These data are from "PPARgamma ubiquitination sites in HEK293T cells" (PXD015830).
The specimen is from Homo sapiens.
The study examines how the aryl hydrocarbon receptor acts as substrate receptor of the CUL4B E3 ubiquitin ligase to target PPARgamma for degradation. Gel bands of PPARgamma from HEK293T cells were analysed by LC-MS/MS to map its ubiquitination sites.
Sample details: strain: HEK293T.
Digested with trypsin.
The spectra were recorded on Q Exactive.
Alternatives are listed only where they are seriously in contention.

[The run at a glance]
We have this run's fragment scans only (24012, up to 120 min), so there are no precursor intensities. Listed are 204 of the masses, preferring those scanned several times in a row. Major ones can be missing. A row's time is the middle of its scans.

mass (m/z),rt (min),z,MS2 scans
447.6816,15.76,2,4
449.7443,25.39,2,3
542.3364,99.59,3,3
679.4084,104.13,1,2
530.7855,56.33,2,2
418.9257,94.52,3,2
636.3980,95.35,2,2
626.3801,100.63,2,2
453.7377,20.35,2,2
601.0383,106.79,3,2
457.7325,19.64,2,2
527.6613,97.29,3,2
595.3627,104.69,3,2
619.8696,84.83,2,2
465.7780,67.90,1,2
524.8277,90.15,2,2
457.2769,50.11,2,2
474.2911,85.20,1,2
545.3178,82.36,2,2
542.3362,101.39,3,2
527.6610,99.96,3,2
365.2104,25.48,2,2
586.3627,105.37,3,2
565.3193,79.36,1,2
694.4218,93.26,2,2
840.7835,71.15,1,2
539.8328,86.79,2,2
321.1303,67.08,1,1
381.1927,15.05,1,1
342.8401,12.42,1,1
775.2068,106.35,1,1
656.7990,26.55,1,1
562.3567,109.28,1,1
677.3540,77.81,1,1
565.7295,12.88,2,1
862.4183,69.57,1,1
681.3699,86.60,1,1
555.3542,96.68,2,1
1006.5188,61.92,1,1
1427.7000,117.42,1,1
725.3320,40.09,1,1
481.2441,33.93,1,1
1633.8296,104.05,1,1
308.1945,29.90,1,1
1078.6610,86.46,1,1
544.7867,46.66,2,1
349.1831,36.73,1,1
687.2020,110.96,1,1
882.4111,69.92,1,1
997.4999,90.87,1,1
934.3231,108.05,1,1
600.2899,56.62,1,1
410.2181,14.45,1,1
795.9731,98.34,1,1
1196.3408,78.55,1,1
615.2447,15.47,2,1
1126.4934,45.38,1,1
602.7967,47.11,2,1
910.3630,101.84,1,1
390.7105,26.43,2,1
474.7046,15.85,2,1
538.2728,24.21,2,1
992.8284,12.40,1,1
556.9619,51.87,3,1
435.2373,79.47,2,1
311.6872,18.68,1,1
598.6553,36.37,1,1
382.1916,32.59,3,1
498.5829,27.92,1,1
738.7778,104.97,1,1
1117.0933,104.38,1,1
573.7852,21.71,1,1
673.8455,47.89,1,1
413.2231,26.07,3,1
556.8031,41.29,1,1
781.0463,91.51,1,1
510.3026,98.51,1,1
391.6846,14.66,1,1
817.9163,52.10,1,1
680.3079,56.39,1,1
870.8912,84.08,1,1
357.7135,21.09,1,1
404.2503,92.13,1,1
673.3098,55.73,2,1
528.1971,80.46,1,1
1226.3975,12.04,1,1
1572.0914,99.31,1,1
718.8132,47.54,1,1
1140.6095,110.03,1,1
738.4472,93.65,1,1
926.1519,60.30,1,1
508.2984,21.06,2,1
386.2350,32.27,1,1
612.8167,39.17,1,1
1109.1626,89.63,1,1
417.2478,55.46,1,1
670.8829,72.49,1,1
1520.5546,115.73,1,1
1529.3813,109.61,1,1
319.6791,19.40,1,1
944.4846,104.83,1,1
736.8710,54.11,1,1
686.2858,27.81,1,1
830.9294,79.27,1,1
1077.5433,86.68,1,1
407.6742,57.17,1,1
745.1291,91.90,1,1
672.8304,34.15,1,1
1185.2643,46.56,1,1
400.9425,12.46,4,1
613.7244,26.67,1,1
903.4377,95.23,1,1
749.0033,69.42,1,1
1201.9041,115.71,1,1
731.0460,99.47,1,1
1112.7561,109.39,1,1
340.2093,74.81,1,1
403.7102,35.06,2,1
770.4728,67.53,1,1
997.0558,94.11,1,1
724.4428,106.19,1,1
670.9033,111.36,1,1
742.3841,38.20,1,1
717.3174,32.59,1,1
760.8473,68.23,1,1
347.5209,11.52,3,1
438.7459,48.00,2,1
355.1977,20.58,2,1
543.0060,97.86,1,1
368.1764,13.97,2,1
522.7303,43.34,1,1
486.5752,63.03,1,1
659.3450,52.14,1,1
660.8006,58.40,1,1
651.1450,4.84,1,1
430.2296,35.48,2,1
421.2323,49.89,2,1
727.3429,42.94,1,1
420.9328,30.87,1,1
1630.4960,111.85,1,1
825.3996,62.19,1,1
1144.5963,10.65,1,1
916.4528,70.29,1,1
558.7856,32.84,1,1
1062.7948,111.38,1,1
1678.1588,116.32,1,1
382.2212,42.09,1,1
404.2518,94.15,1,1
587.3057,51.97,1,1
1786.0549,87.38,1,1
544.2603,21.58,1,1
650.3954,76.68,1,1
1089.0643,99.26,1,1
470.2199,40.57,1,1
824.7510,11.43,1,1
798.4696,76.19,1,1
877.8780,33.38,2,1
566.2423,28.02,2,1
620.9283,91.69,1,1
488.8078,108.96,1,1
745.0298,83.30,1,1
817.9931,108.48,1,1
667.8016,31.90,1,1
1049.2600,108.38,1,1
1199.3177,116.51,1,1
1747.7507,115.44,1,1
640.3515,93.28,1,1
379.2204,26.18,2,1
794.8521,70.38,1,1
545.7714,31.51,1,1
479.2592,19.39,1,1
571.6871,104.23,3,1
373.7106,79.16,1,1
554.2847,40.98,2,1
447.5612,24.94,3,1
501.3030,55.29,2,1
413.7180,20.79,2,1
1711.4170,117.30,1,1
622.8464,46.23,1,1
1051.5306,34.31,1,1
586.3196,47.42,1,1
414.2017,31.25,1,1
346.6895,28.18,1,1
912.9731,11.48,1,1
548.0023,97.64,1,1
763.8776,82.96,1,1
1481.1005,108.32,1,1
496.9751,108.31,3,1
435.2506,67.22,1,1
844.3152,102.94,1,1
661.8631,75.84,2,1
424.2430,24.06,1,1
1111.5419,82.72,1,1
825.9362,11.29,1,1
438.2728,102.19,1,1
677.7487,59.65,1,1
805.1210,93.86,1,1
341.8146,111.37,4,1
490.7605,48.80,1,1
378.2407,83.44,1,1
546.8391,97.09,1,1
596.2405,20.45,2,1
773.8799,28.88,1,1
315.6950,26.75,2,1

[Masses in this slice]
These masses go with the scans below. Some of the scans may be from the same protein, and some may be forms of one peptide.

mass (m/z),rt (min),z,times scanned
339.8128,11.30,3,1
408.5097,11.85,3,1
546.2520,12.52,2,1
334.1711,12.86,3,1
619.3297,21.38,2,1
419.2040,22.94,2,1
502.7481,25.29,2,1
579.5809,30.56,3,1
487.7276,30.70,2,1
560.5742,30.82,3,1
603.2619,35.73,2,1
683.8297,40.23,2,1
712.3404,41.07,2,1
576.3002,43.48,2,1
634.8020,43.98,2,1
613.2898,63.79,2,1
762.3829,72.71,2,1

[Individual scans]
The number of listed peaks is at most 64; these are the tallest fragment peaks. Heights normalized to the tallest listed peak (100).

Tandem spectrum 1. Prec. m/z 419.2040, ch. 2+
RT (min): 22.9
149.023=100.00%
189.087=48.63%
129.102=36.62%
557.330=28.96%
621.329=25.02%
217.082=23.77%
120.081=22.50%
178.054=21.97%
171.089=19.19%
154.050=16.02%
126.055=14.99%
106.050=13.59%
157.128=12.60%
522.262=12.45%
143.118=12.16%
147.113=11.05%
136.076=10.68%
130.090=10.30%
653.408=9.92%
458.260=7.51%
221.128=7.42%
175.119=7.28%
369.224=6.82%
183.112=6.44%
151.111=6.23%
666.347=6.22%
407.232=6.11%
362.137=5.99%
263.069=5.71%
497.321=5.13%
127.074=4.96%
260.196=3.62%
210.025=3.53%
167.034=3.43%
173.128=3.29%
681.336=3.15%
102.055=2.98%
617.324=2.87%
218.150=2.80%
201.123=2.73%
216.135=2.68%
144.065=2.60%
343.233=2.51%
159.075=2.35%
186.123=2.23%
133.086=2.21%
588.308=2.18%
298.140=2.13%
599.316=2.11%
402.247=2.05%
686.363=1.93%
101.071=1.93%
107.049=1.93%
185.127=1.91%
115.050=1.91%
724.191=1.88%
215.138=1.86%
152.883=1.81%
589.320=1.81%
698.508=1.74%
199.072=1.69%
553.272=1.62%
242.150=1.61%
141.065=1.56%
Interpreted peaks: y1 +K = 147.113, y2 +L = 260.196, y3 +M[Oxidation] = 407.232, y4 +D = 522.262, y5 +V = 621.329, b2 +SE = 217.082, y1-H2O = 129.102, y3-CH4SO = 343.233, y4-CH4SO = 458.260, y5-CH4SO = 557.330, b2-H2O = 199.072, b3-H2O = 298.140, a2 = 189.087, VDM[Oxidation] internal = 362.137, imm E = 102.055
Best candidate: SEVDM[Oxidation]LK [0.90]

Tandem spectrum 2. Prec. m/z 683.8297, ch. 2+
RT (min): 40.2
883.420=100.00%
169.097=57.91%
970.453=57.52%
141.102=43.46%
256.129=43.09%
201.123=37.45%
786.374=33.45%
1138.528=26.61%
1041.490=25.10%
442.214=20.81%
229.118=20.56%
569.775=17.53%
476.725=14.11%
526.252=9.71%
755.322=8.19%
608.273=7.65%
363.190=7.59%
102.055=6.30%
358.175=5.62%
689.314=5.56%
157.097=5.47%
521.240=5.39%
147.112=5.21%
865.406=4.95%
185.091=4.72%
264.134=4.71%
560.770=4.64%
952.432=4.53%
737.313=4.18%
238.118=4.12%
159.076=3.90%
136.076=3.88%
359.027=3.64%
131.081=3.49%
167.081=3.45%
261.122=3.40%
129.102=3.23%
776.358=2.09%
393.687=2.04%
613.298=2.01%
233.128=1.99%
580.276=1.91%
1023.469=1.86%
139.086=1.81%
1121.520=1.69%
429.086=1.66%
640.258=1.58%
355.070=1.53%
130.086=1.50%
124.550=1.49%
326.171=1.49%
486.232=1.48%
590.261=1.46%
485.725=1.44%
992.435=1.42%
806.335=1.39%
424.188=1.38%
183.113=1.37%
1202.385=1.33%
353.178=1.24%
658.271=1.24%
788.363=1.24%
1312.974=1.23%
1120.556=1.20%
Interpreted peaks: y1 +K = 147.112, y3 +SE = 363.190, y4 +Y = 526.252, y5 +Y = 689.314, y6 +P = 786.374, y6^2+ = 393.687, y7 +P = 883.420, y7^2+ = 442.214, y8 +S = 970.453, y8^2+ = 485.725, y9 +A = 1041.490, y10^2+ +P = 569.775, b2 +VE = 229.118, b3 +P = 326.171, y1-H2O = 129.102, y1-NH3 = 130.086, y7-H2O = 865.406, y8-H2O^2+ = 476.725, y9-H2O = 1023.469, y10-NH3 = 1121.520, y10-H2O^2+ = 560.770, a2 = 201.123, AS-CO internal = 131.081, PA-CO internal = 141.102, SP-CO internal = 157.097, AS internal = 159.076, SP-H2O internal = 167.081, PA internal = 169.097, SP internal = 185.091, PY-CO internal = 233.128, PAS-H2O internal = 238.118, PAS internal = 256.129, PY internal = 261.122, PPY internal = 358.175, PYY internal = 424.188, PPYY internal = 521.240, PPYYS internal = 608.273, PASPPY internal = 613.298, PYYSE internal = 640.258, PPYYSE internal = 737.313, imm E = 102.055, imm Y = 136.076
Best candidate: VEPASPPYYSEK [0.99]

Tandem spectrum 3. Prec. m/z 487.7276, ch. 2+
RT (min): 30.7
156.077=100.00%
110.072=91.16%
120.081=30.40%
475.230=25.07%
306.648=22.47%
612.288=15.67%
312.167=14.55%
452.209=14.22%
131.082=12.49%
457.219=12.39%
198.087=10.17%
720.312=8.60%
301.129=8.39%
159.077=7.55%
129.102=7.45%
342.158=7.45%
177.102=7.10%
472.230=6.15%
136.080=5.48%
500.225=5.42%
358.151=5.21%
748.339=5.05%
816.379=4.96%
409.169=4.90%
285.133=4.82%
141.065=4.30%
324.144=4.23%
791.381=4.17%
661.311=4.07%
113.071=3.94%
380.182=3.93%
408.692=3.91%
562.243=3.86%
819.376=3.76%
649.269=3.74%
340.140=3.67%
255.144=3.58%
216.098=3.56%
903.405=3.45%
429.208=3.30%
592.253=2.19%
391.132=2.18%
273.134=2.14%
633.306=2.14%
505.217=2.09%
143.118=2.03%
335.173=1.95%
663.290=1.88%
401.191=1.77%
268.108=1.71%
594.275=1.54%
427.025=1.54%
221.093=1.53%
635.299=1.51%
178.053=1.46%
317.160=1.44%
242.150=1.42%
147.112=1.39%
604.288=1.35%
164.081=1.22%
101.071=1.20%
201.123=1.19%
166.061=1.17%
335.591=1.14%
Interpreted peaks: y1 +H = 156.077, y2 +V = 255.144, y3 +G = 312.167, y4 +Y = 475.230, y5 +H = 612.288, y5^2+ = 306.648, y6^2+ +F = 380.182, y7 +G = 816.379, y7^2+ = 408.692, y8 +S = 903.405, y8^2+ = 452.209, b2 +AS = 159.077, b3 +G = 216.098, b5 +FH = 500.225, b6 +Y = 663.290, b7 +G = 720.312, b8 +V = 819.376, y4-H2O = 457.219, b2-H2O = 141.065, b3-H2O = 198.087, b8-H2O^2+ = 401.191, a2 = 131.082, a5 = 472.230, a8 = 791.381, YG internal = 221.093, HY-CO internal = 273.134, FH internal = 285.133, HY internal = 301.129, GFH internal = 342.158, HYG internal = 358.151, GFHY internal = 505.217, imm H = 110.072, imm F = 120.081
Best candidate: ASGFHYGVH [0.99]

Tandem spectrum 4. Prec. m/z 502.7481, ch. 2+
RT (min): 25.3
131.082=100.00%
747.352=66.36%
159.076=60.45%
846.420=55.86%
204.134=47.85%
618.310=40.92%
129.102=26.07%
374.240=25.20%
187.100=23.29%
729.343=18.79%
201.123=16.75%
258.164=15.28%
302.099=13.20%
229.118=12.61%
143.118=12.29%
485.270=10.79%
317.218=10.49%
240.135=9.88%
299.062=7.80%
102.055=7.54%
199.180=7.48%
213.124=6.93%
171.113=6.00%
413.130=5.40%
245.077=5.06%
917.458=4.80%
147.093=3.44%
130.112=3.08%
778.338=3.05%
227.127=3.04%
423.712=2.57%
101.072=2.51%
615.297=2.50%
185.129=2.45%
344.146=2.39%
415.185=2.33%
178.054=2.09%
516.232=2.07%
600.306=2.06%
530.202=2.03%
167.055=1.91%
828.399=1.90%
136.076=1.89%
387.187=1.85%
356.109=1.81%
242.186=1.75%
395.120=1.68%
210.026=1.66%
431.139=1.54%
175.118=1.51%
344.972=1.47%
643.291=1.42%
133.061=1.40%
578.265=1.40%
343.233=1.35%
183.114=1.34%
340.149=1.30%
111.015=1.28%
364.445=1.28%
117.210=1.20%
Interpreted peaks: none made
Best candidate: no peptide assigned

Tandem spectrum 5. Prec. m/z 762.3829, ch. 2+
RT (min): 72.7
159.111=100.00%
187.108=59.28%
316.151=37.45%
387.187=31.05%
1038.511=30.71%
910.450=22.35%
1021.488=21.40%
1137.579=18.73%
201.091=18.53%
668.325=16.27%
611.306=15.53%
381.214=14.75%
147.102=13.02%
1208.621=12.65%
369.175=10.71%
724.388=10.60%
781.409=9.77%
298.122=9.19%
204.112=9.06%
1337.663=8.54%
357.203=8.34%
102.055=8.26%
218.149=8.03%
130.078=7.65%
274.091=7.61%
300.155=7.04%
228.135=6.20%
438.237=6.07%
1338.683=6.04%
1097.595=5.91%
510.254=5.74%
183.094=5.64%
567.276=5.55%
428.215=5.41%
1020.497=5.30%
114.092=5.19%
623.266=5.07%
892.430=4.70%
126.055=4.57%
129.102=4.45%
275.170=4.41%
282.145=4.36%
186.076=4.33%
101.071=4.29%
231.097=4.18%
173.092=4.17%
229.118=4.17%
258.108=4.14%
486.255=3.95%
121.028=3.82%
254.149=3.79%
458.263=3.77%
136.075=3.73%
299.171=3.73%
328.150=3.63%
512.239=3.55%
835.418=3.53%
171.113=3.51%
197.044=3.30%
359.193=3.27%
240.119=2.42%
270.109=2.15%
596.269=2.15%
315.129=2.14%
Interpreted peaks: y2 +AK = 218.149, y3 +Y = 381.214, y4 +E[Carbamidomethyl] = 567.276, y5 +T = 668.325, y6 +I = 781.409, y7 +E = 910.450, y8 +Q = 1038.511, y9 +V = 1137.579, y10 +A = 1208.621, y11 +E = 1337.663, b2 +SV = 187.108, b3 +E = 316.151, b4 +A = 387.187, b5 +V = 486.255, y1-H2O = 129.102, y8-H2O = 1020.497, y8-NH3 = 1021.488, b4-H2O = 369.175, a2 = 159.111, a4 = 359.193, a5 = 458.263, AV internal = 171.113, VQ internal = 228.135, VE internal = 229.118, QE internal = 258.108, VEA-H2O internal = 282.145, AVQ internal = 299.171, VEA internal = 300.155, EAVQ internal = 428.215, imm Q = 101.071, imm E = 102.055, imm Y = 136.075
Best candidate: SVEAVQEITE[Carbamidomethyl]YAK [0.45] or SVEAVQE[Carbamidomethyl]ITEYAK [0.30] or none of these [0.25]
The site of the modification is ambiguous.

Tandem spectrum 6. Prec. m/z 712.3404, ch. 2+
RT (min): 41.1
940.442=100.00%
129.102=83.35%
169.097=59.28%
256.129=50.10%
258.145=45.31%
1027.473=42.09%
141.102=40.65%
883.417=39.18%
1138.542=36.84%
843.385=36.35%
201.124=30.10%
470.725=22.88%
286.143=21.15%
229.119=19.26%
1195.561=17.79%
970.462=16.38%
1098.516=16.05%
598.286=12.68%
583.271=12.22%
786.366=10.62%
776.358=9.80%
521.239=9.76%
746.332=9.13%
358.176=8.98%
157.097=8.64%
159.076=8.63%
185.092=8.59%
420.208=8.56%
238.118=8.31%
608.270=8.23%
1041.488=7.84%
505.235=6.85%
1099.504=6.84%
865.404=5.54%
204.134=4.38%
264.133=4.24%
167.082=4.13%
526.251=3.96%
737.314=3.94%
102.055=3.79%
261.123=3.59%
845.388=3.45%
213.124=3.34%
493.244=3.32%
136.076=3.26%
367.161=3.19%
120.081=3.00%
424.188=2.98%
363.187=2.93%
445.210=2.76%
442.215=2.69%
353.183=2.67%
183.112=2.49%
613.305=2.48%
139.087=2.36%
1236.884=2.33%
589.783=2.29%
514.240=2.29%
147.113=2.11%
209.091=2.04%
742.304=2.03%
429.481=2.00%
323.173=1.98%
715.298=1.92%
Compared with scan 2, this peptide measures about 57.02 Da heavier. The peaks in common include that scan's b2 and y1. Moved by the same mass: scan 2's y3 to 420.208, y4 to 583.271, y5 to 746.332, y6 to 843.385, y7 to 940.442.
Interpreted peaks: y1 +K = 147.113, y3 +SE[Carbamidomethyl] = 420.208, y4 +Y = 583.271, y5 +Y = 746.332, y6 +P = 843.385, y7 +P = 940.442, y7^2+ = 470.725, y8 +S = 1027.473, y8^2+ = 514.240, y9 +A = 1098.516, y10 +P = 1195.561, y10^2+ = 598.286, b2 +VE = 229.119, y1-H2O = 129.102, y8-H2O^2+ = 505.235, a2 = 201.124, PAS-H2O internal = 238.118, PAS internal = 256.129, PASP internal = 353.183, PPY internal = 358.176, PYY internal = 424.188, SPPY internal = 445.210, PPYY internal = 521.239, PPYYS internal = 608.270, imm E = 102.055, imm Y = 136.076
Best candidate: VEPASPPYYSE[Carbamidomethyl]K [0.65] or none of these [0.35]

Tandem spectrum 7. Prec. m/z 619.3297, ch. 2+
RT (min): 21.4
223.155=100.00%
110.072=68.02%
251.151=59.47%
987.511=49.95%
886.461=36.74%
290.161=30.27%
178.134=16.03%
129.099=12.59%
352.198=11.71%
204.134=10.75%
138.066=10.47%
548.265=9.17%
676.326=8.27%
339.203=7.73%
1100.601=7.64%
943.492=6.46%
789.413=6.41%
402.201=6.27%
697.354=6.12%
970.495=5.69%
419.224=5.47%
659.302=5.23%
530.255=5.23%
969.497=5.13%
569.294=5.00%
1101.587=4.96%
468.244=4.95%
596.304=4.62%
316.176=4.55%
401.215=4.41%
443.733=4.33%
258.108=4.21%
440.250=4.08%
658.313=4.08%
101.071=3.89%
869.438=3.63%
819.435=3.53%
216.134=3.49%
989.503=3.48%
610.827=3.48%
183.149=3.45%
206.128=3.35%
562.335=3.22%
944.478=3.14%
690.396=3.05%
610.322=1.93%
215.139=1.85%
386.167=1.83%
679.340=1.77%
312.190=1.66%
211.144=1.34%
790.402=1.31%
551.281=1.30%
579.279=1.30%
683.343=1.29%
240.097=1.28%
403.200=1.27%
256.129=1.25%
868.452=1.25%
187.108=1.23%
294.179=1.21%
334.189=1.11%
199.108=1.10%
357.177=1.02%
Interpreted peaks: none made
Best candidate: none found

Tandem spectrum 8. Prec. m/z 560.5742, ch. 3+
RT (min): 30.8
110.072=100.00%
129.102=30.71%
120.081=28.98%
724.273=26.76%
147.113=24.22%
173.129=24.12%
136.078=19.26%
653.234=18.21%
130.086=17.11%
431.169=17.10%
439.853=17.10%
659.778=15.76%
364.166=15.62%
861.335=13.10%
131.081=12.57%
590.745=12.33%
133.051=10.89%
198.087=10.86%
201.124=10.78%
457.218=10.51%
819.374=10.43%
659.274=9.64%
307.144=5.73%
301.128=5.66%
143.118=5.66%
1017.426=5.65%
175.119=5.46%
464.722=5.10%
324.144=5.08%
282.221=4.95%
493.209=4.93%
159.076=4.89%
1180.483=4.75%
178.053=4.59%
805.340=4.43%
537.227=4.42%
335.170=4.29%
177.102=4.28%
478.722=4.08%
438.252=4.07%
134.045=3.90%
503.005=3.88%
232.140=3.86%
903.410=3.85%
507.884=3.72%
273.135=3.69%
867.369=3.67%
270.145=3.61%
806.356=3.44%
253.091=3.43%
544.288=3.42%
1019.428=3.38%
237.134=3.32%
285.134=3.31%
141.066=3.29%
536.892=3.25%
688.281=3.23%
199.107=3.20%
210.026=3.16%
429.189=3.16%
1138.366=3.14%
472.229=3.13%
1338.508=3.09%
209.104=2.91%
Against scan 3, the neutral mass is about 705.26 Da heavier. The peaks in common include that scan's b2 and b8. Shifted by that mass, divided by the ion's charge: that scan's y1 to 861.335 (y7 here), y3 to 1017.426 (y9 here), y4 to 1180.483 (y10 here), y5^2+ to 659.274 (y11^2+ here).
Interpreted peaks: y1 +K = 147.113, y2 +C[Carbamidomethyl] = 307.144, y3 +G = 364.166, y4 +E = 493.209, y5 +C[Carbamidomethyl] = 653.234, y6 +A = 724.273, y7 +H = 861.335, y7^2+ = 431.169, y9 +GV = 1017.426, y10 +Y = 1180.483, y10^2+ = 590.745, y11^2+ +H = 659.274, y13^3+ +GF = 507.884, y14^3+ +S = 536.892, b2 +AS = 159.076, b8 = 819.374, b9^2+ +H = 478.722, y1-H2O = 129.102, y1-NH3 = 130.086, b2-H2O = 141.066, b3-H2O = 198.087, a2 = 131.081, HA internal = 209.104, VH internal = 237.134, HY-CO internal = 273.135, FH internal = 285.134, HY internal = 301.128, SGFH internal = 429.189, HYGV internal = 457.218, imm H = 110.072, imm F = 120.081, imm Y = 136.078, y14^3+ isotope = 537.227
Best candidate: ASGFHYGVHAC[Carbamidomethyl]EGC[Carbamidomethyl]K [0.99]

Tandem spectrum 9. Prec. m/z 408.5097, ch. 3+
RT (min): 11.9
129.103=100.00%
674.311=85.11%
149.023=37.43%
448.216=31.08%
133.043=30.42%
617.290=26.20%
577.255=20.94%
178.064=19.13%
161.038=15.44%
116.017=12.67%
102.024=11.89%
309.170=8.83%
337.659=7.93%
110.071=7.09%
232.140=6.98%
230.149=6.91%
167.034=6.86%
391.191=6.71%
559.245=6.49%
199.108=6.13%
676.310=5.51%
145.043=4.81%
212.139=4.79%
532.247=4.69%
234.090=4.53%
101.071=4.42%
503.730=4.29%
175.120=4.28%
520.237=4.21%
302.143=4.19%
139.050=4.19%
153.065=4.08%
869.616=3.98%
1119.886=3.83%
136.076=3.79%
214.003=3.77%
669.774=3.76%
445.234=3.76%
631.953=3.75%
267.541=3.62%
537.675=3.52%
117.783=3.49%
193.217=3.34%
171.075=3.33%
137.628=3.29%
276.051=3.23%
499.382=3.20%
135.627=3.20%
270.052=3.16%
Interpreted peaks: y1 +R = 175.120, y3 +SE[Carbamidomethyl] = 448.216, y4 +E = 577.255, y5 +P = 674.311, y5^2+ = 337.659, y8^2+ +C[Carbamidomethyl]TK = 532.247, y4-H2O = 559.245, a1 = 133.043
Best candidate: C[Carbamidomethyl]C[Carbamidomethyl]TKPESE[Carbamidomethyl]R [0.60] or C[Carbamidomethyl]C[Carbamidomethyl]TKPE[Carbamidomethyl]SER [0.15] or none of these [0.25]
The site of the modification is ambiguous.

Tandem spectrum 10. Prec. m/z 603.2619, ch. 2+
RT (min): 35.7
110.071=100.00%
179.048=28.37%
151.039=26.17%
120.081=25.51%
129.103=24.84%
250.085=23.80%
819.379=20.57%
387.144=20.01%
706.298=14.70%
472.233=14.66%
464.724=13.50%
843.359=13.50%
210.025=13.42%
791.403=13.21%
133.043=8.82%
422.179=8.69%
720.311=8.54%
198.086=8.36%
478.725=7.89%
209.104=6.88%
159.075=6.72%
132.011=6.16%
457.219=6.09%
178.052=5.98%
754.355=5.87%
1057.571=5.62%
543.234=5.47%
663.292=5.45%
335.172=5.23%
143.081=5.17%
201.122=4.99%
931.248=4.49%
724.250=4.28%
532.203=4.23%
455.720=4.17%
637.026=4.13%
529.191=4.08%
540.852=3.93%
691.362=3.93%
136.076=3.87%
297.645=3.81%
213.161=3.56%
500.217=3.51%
Against scan 3, the neutral mass is about 231.07 Da heavier. Shared peaks include scan 3's b2, b5, b6, b7 and b8. Shifted by that mass, divided by the ion's charge: scan 3's y1 to 387.144 (y3 here), y3 to 543.234 (y5 here), y4 to 706.298 (y6 here), y5 to 843.359 (y7 here), y5^2+ to 422.179 (y7^2+ here).
Interpreted peaks: y1 +C[Carbamidomethyl] = 179.048, y2 +A = 250.085, y3 +H = 387.144, y5 +GV = 543.234, y6 +Y = 706.298, y7 +H = 843.359, y7^2+ = 422.179, b2 +AS = 159.075, b5 +GFH = 500.217, b6 +Y = 663.292, b7 +G = 720.311, b8 +V = 819.379, b9^2+ +H = 478.725, b3-H2O = 198.086, a5 = 472.233, HA internal = 209.104, HYGV internal = 457.219, imm H = 110.071, imm F = 120.081, imm C(cam) = 133.043, imm Y = 136.076
Best candidate: ASGFHYGVHAC[Carbamidomethyl] [0.99]

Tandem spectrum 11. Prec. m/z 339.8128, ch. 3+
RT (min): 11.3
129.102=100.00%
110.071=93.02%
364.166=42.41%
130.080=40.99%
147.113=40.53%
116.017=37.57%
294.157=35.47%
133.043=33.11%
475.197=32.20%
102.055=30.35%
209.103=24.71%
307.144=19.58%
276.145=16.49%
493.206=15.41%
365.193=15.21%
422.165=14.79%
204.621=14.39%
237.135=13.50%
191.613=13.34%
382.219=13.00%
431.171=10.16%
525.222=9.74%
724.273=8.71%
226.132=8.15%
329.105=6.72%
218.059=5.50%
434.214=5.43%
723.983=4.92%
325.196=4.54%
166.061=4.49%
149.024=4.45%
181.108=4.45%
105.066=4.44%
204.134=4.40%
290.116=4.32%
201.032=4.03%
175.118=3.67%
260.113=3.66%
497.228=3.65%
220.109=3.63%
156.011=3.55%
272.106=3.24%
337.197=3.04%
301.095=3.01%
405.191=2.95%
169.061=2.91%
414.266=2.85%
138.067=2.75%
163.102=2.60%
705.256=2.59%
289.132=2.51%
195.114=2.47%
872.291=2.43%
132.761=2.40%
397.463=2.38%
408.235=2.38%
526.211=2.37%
Against scan 8, the neutral mass is about 662.28 Da lighter. Recurring here: that scan's y1, y2, y3, y4, y6 and y7^2+.
Interpreted peaks: y1 +K = 147.113, y2 +C[Carbamidomethyl] = 307.144, y3 +G = 364.166, y4 +E = 493.206, y6 +AC[Carbamidomethyl] = 724.273, y7^2+ +H = 431.171, b3 +GVH = 294.157, b4 +A = 365.193, b5 +C[Carbamidomethyl] = 525.222, y2-H2O = 289.132, y2-NH3 = 290.116, y4-H2O = 475.197, y7-H2O^2+ = 422.165, b3-H2O = 276.145, a2 = 129.102, a4 = 337.197, a5 = 497.228, HA-CO internal = 181.108, HA internal = 209.103, GC[Carbamidomethyl] internal = 218.059, VH internal = 237.135, imm E = 102.055, imm H = 110.071, imm C(cam) = 133.043
Best candidate: GVHAC[Carbamidomethyl]EGC[Carbamidomethyl]K [0.99]

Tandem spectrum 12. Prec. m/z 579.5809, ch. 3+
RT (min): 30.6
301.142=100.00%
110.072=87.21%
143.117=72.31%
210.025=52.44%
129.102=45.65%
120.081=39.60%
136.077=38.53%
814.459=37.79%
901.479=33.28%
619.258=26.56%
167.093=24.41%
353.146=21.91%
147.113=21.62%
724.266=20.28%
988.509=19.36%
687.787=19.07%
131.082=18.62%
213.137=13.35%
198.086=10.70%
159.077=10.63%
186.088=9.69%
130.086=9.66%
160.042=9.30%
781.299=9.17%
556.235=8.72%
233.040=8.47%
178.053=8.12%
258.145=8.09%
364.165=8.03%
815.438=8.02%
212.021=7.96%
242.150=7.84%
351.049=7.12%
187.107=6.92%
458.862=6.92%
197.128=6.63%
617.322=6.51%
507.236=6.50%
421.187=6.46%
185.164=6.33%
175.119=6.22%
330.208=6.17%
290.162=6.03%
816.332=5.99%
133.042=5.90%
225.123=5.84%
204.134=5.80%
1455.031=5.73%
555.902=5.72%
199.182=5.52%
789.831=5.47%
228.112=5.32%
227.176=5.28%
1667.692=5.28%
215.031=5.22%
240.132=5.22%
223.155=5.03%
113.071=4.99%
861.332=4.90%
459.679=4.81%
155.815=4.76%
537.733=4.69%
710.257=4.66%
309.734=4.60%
Interpreted peaks: y1 +K = 147.113, y3 +GC[Carbamidomethyl] = 364.165, y5 +C[Carbamidomethyl]E[Carbamidomethyl] = 710.257, y6 +A = 781.299, y7^2+ +H = 459.679, y9^2+ +GV = 537.733, y10^2+ +Y = 619.258, y11^2+ +H = 687.787, y13^2+ +GF = 789.831, y14^3+ +S = 555.902, b2 +AS = 159.077, y1-H2O = 129.102, y1-NH3 = 130.086, b3-H2O = 198.086, a2 = 131.082, imm H = 110.072, imm F = 120.081, imm C(cam) = 133.042, imm Y = 136.077, y14^3+ isotope = 556.235
Best candidate: ASGFHYGVHAC[Carbamidomethyl]E[Carbamidomethyl]GC[Carbamidomethyl]K [0.40] or ASGFHYGVH[Carbamidomethyl]AC[Carbamidomethyl]EGC[Carbamidomethyl]K [0.30] or none of these [0.30]
The site of the modification is ambiguous.

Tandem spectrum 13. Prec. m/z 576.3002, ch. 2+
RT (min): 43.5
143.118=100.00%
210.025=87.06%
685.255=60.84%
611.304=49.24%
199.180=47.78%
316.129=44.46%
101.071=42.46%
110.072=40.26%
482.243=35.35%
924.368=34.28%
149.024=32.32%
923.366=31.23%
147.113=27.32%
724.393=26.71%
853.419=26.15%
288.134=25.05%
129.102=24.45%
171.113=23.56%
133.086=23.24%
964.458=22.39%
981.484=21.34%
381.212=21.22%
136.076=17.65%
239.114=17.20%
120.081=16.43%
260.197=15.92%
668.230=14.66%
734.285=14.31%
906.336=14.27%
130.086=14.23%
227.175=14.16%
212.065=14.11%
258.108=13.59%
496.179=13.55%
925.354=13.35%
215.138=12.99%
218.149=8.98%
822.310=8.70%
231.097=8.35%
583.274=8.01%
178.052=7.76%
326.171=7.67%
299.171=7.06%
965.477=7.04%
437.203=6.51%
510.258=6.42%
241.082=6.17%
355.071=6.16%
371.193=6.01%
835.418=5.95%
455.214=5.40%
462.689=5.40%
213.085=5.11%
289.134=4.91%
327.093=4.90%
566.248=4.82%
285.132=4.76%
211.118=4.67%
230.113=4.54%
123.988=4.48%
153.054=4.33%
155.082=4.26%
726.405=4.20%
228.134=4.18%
Interpreted peaks: y1 +K = 147.113, y2 +A = 218.149, y3 +Y = 381.212, y4 +E = 510.258, y5 +T = 611.304, y6 +I = 724.393, y7 +E = 853.419, y8 +Q = 981.484, b2 +AV = 171.113, b3 +Q = 299.171, y1-H2O = 129.102, y1-NH3 = 130.086, y7-H2O = 835.418, y8-NH3 = 964.458, y8-H2O^2+ = 482.243, a2 = 143.118, QEI internal = 371.193, imm Q = 101.071, imm Y = 136.076
Best candidate: AVQEITEYAK [0.99]

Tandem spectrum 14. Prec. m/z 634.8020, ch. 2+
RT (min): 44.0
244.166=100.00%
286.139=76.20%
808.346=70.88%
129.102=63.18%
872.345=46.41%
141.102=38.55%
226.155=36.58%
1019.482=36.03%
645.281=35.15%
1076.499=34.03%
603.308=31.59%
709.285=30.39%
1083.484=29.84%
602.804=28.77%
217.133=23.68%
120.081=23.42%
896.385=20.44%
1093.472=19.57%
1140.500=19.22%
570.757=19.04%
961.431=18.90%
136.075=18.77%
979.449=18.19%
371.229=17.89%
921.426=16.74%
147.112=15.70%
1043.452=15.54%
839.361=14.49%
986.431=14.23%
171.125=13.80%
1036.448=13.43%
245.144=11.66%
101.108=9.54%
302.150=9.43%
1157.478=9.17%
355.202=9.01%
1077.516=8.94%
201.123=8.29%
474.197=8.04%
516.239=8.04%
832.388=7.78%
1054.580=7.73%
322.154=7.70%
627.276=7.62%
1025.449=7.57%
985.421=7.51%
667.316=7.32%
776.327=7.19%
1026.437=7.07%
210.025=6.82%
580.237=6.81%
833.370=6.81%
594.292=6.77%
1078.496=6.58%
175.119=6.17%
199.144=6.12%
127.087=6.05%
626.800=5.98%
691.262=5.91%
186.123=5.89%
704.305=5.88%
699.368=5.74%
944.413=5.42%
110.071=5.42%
Interpreted peaks: y1 +K = 147.112, y2 +P = 244.166, y5 +FM[Oxidation]E = 667.316, y6 +D[Carbamidomethyl] = 839.361, y8 +FG = 1043.452, y9 +P = 1140.500, y9^2+ = 570.757, b2 +KP = 226.155, b7 = 896.385, b8 +E = 1025.449, y1-H2O = 129.102, y3-H2O = 355.202, y7-CH4SO = 832.388, y8-CH4SO = 979.449, y8-NH3 = 1026.437, y9-CH4SO = 1076.499, a1 = 101.108, precursor-CH4SO^2+ = 602.804, PFG internal = 302.150, PFGD[Carbamidomethyl] internal = 474.197, imm F = 120.081, precursor-CH4SO^2+ isotope = 603.308
Best candidate: KPFGD[Carbamidomethyl]FM[Oxidation]EPK [0.65] or K[Carbamidomethyl]PFGDFM[Oxidation]EPK [0.05] or none of these [0.30]
The site of the modification is ambiguous.

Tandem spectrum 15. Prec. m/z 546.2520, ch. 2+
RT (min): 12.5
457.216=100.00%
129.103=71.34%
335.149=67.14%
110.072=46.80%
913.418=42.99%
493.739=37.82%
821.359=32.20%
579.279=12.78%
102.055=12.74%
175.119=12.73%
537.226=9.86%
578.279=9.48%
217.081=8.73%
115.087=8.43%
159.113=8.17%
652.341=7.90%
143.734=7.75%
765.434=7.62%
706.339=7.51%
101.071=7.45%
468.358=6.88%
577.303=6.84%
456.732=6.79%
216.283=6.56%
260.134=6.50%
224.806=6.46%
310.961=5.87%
Interpreted peaks: none made
Best candidate: no reliable match

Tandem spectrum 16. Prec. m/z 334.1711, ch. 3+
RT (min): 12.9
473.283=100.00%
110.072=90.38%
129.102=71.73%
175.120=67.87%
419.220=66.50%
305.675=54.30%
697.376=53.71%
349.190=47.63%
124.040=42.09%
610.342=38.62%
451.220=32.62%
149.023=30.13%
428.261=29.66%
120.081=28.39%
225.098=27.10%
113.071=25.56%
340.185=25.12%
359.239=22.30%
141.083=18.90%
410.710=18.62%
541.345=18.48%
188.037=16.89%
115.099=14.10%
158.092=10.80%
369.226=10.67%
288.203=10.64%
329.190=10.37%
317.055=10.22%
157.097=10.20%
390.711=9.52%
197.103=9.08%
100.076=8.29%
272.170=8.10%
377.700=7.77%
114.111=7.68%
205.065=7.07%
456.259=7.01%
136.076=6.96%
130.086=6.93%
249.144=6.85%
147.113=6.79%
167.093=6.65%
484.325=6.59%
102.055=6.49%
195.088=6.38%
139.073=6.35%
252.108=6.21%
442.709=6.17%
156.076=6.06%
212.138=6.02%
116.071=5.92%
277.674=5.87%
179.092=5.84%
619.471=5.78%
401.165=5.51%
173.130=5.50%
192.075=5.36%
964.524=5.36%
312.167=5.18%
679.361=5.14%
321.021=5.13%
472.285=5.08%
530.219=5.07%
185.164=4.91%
Interpreted peaks: y1 +R = 175.120, y2 +I = 288.203, y3 +A = 359.239, y4 +N = 473.283, y5 +H = 610.342, y5^2+ = 305.675, y6 +S = 697.376, y6^2+ = 349.190, y8^2+ +GM[Oxidation] = 451.220, b2 +VG = 157.097, y1-NH3 = 158.092, y4-NH3 = 456.259, y6-H2O = 679.361, y6-H2O^2+ = 340.185, y8-CH4SO^2+ = 419.220, y8-NH3^2+ = 442.709, a2 = 129.102, SH-CO internal = 197.103, GM[Oxidation] internal = 205.065, SH internal = 225.098, HN internal = 252.108, imm H = 110.072
Best candidate: VGM[Oxidation]SHNAIR [0.99]

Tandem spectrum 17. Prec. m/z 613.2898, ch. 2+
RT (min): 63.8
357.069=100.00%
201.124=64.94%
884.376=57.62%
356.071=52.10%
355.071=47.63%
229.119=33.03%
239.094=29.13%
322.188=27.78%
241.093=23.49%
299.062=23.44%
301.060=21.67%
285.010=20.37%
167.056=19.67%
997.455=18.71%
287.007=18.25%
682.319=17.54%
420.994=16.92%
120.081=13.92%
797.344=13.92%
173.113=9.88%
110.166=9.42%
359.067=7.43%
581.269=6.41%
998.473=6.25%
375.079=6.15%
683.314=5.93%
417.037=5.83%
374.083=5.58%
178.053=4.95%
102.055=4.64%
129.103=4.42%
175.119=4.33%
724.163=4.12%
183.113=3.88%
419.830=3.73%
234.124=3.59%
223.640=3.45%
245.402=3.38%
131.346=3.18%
Interpreted peaks: y1 +R = 175.119, y2 +F = 322.188, y5 +SGD = 581.269, y6 +T = 682.319, y7 +D = 797.344, y8 +S = 884.376, y9 +I = 997.455, b2 +DI = 229.119, a2 = 201.124, imm F = 120.081
Best candidate: DIISDTSGDFR [0.99]

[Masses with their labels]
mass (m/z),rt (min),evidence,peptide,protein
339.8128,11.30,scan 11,GVHAC[Carbamidomethyl]EGC[Carbamidomethyl]K,PPARG (or a close relative)
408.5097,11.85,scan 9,C[Carbamidomethyl]C[Carbamidomethyl]TKPESE[Carbamidomethyl]R (uncertain),"ALB of Bos taurus, a contaminant, if the peptide is right"
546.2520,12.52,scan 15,unlabelled,-
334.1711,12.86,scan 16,VGM[Oxidation]SHNAIR,PPARG (or a close relative)
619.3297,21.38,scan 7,unlabelled,-
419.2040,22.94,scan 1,SEVDM[Oxidation]LK,ANXA2 (or a close relative)
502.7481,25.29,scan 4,unlabelled,-
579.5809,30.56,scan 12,ASGFHYGVHAC[Carbamidomethyl]E[Carbamidomethyl]GC[Carbamidomethyl]K (only a guess),"PPARG (or a close relative), if the peptide is right"
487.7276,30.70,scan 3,ASGFHYGVH,PPARG (or a close relative)
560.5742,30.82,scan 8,ASGFHYGVHAC[Carbamidomethyl]EGC[Carbamidomethyl]K,PPARG (or a close relative)
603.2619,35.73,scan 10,ASGFHYGVHAC[Carbamidomethyl],PPARG (or a close relative)
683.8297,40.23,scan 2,VEPASPPYYSEK,PPARG
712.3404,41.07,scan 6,VEPASPPYYSE[Carbamidomethyl]K (uncertain),"PPARG, if the peptide is right"
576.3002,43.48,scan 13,AVQEITEYAK,PPARG
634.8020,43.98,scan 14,KPFGD[Carbamidomethyl]FM[Oxidation]EPK (uncertain),"PPARG, if the peptide is right"
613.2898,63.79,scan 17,DIISDTSGDFR,ANXA2 (or a close relative)
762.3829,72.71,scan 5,SVEAVQEITE[Carbamidomethyl]YAK (only a guess),"PPARG, if the peptide is right"

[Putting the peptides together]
- Scans 1 and 17: 2 peptides of Annexin A2 (ANXA2, P07355). These scans cover residues 158-168 and 296-302 of its 339 residues. Each could also come from a close relative.
- Scans 2, 3, 8, 10, 11, 13 and 16: 7 peptides of Peroxisome proliferator-activated receptor gamma (PPARG, P37231). These scans cover residues 108-119, 146-160, 201-209 and 320-329 of its 505 residues. 5 of the peptides could also come from a close relative. Scans 5, 6, 12 and 14 may belong here too.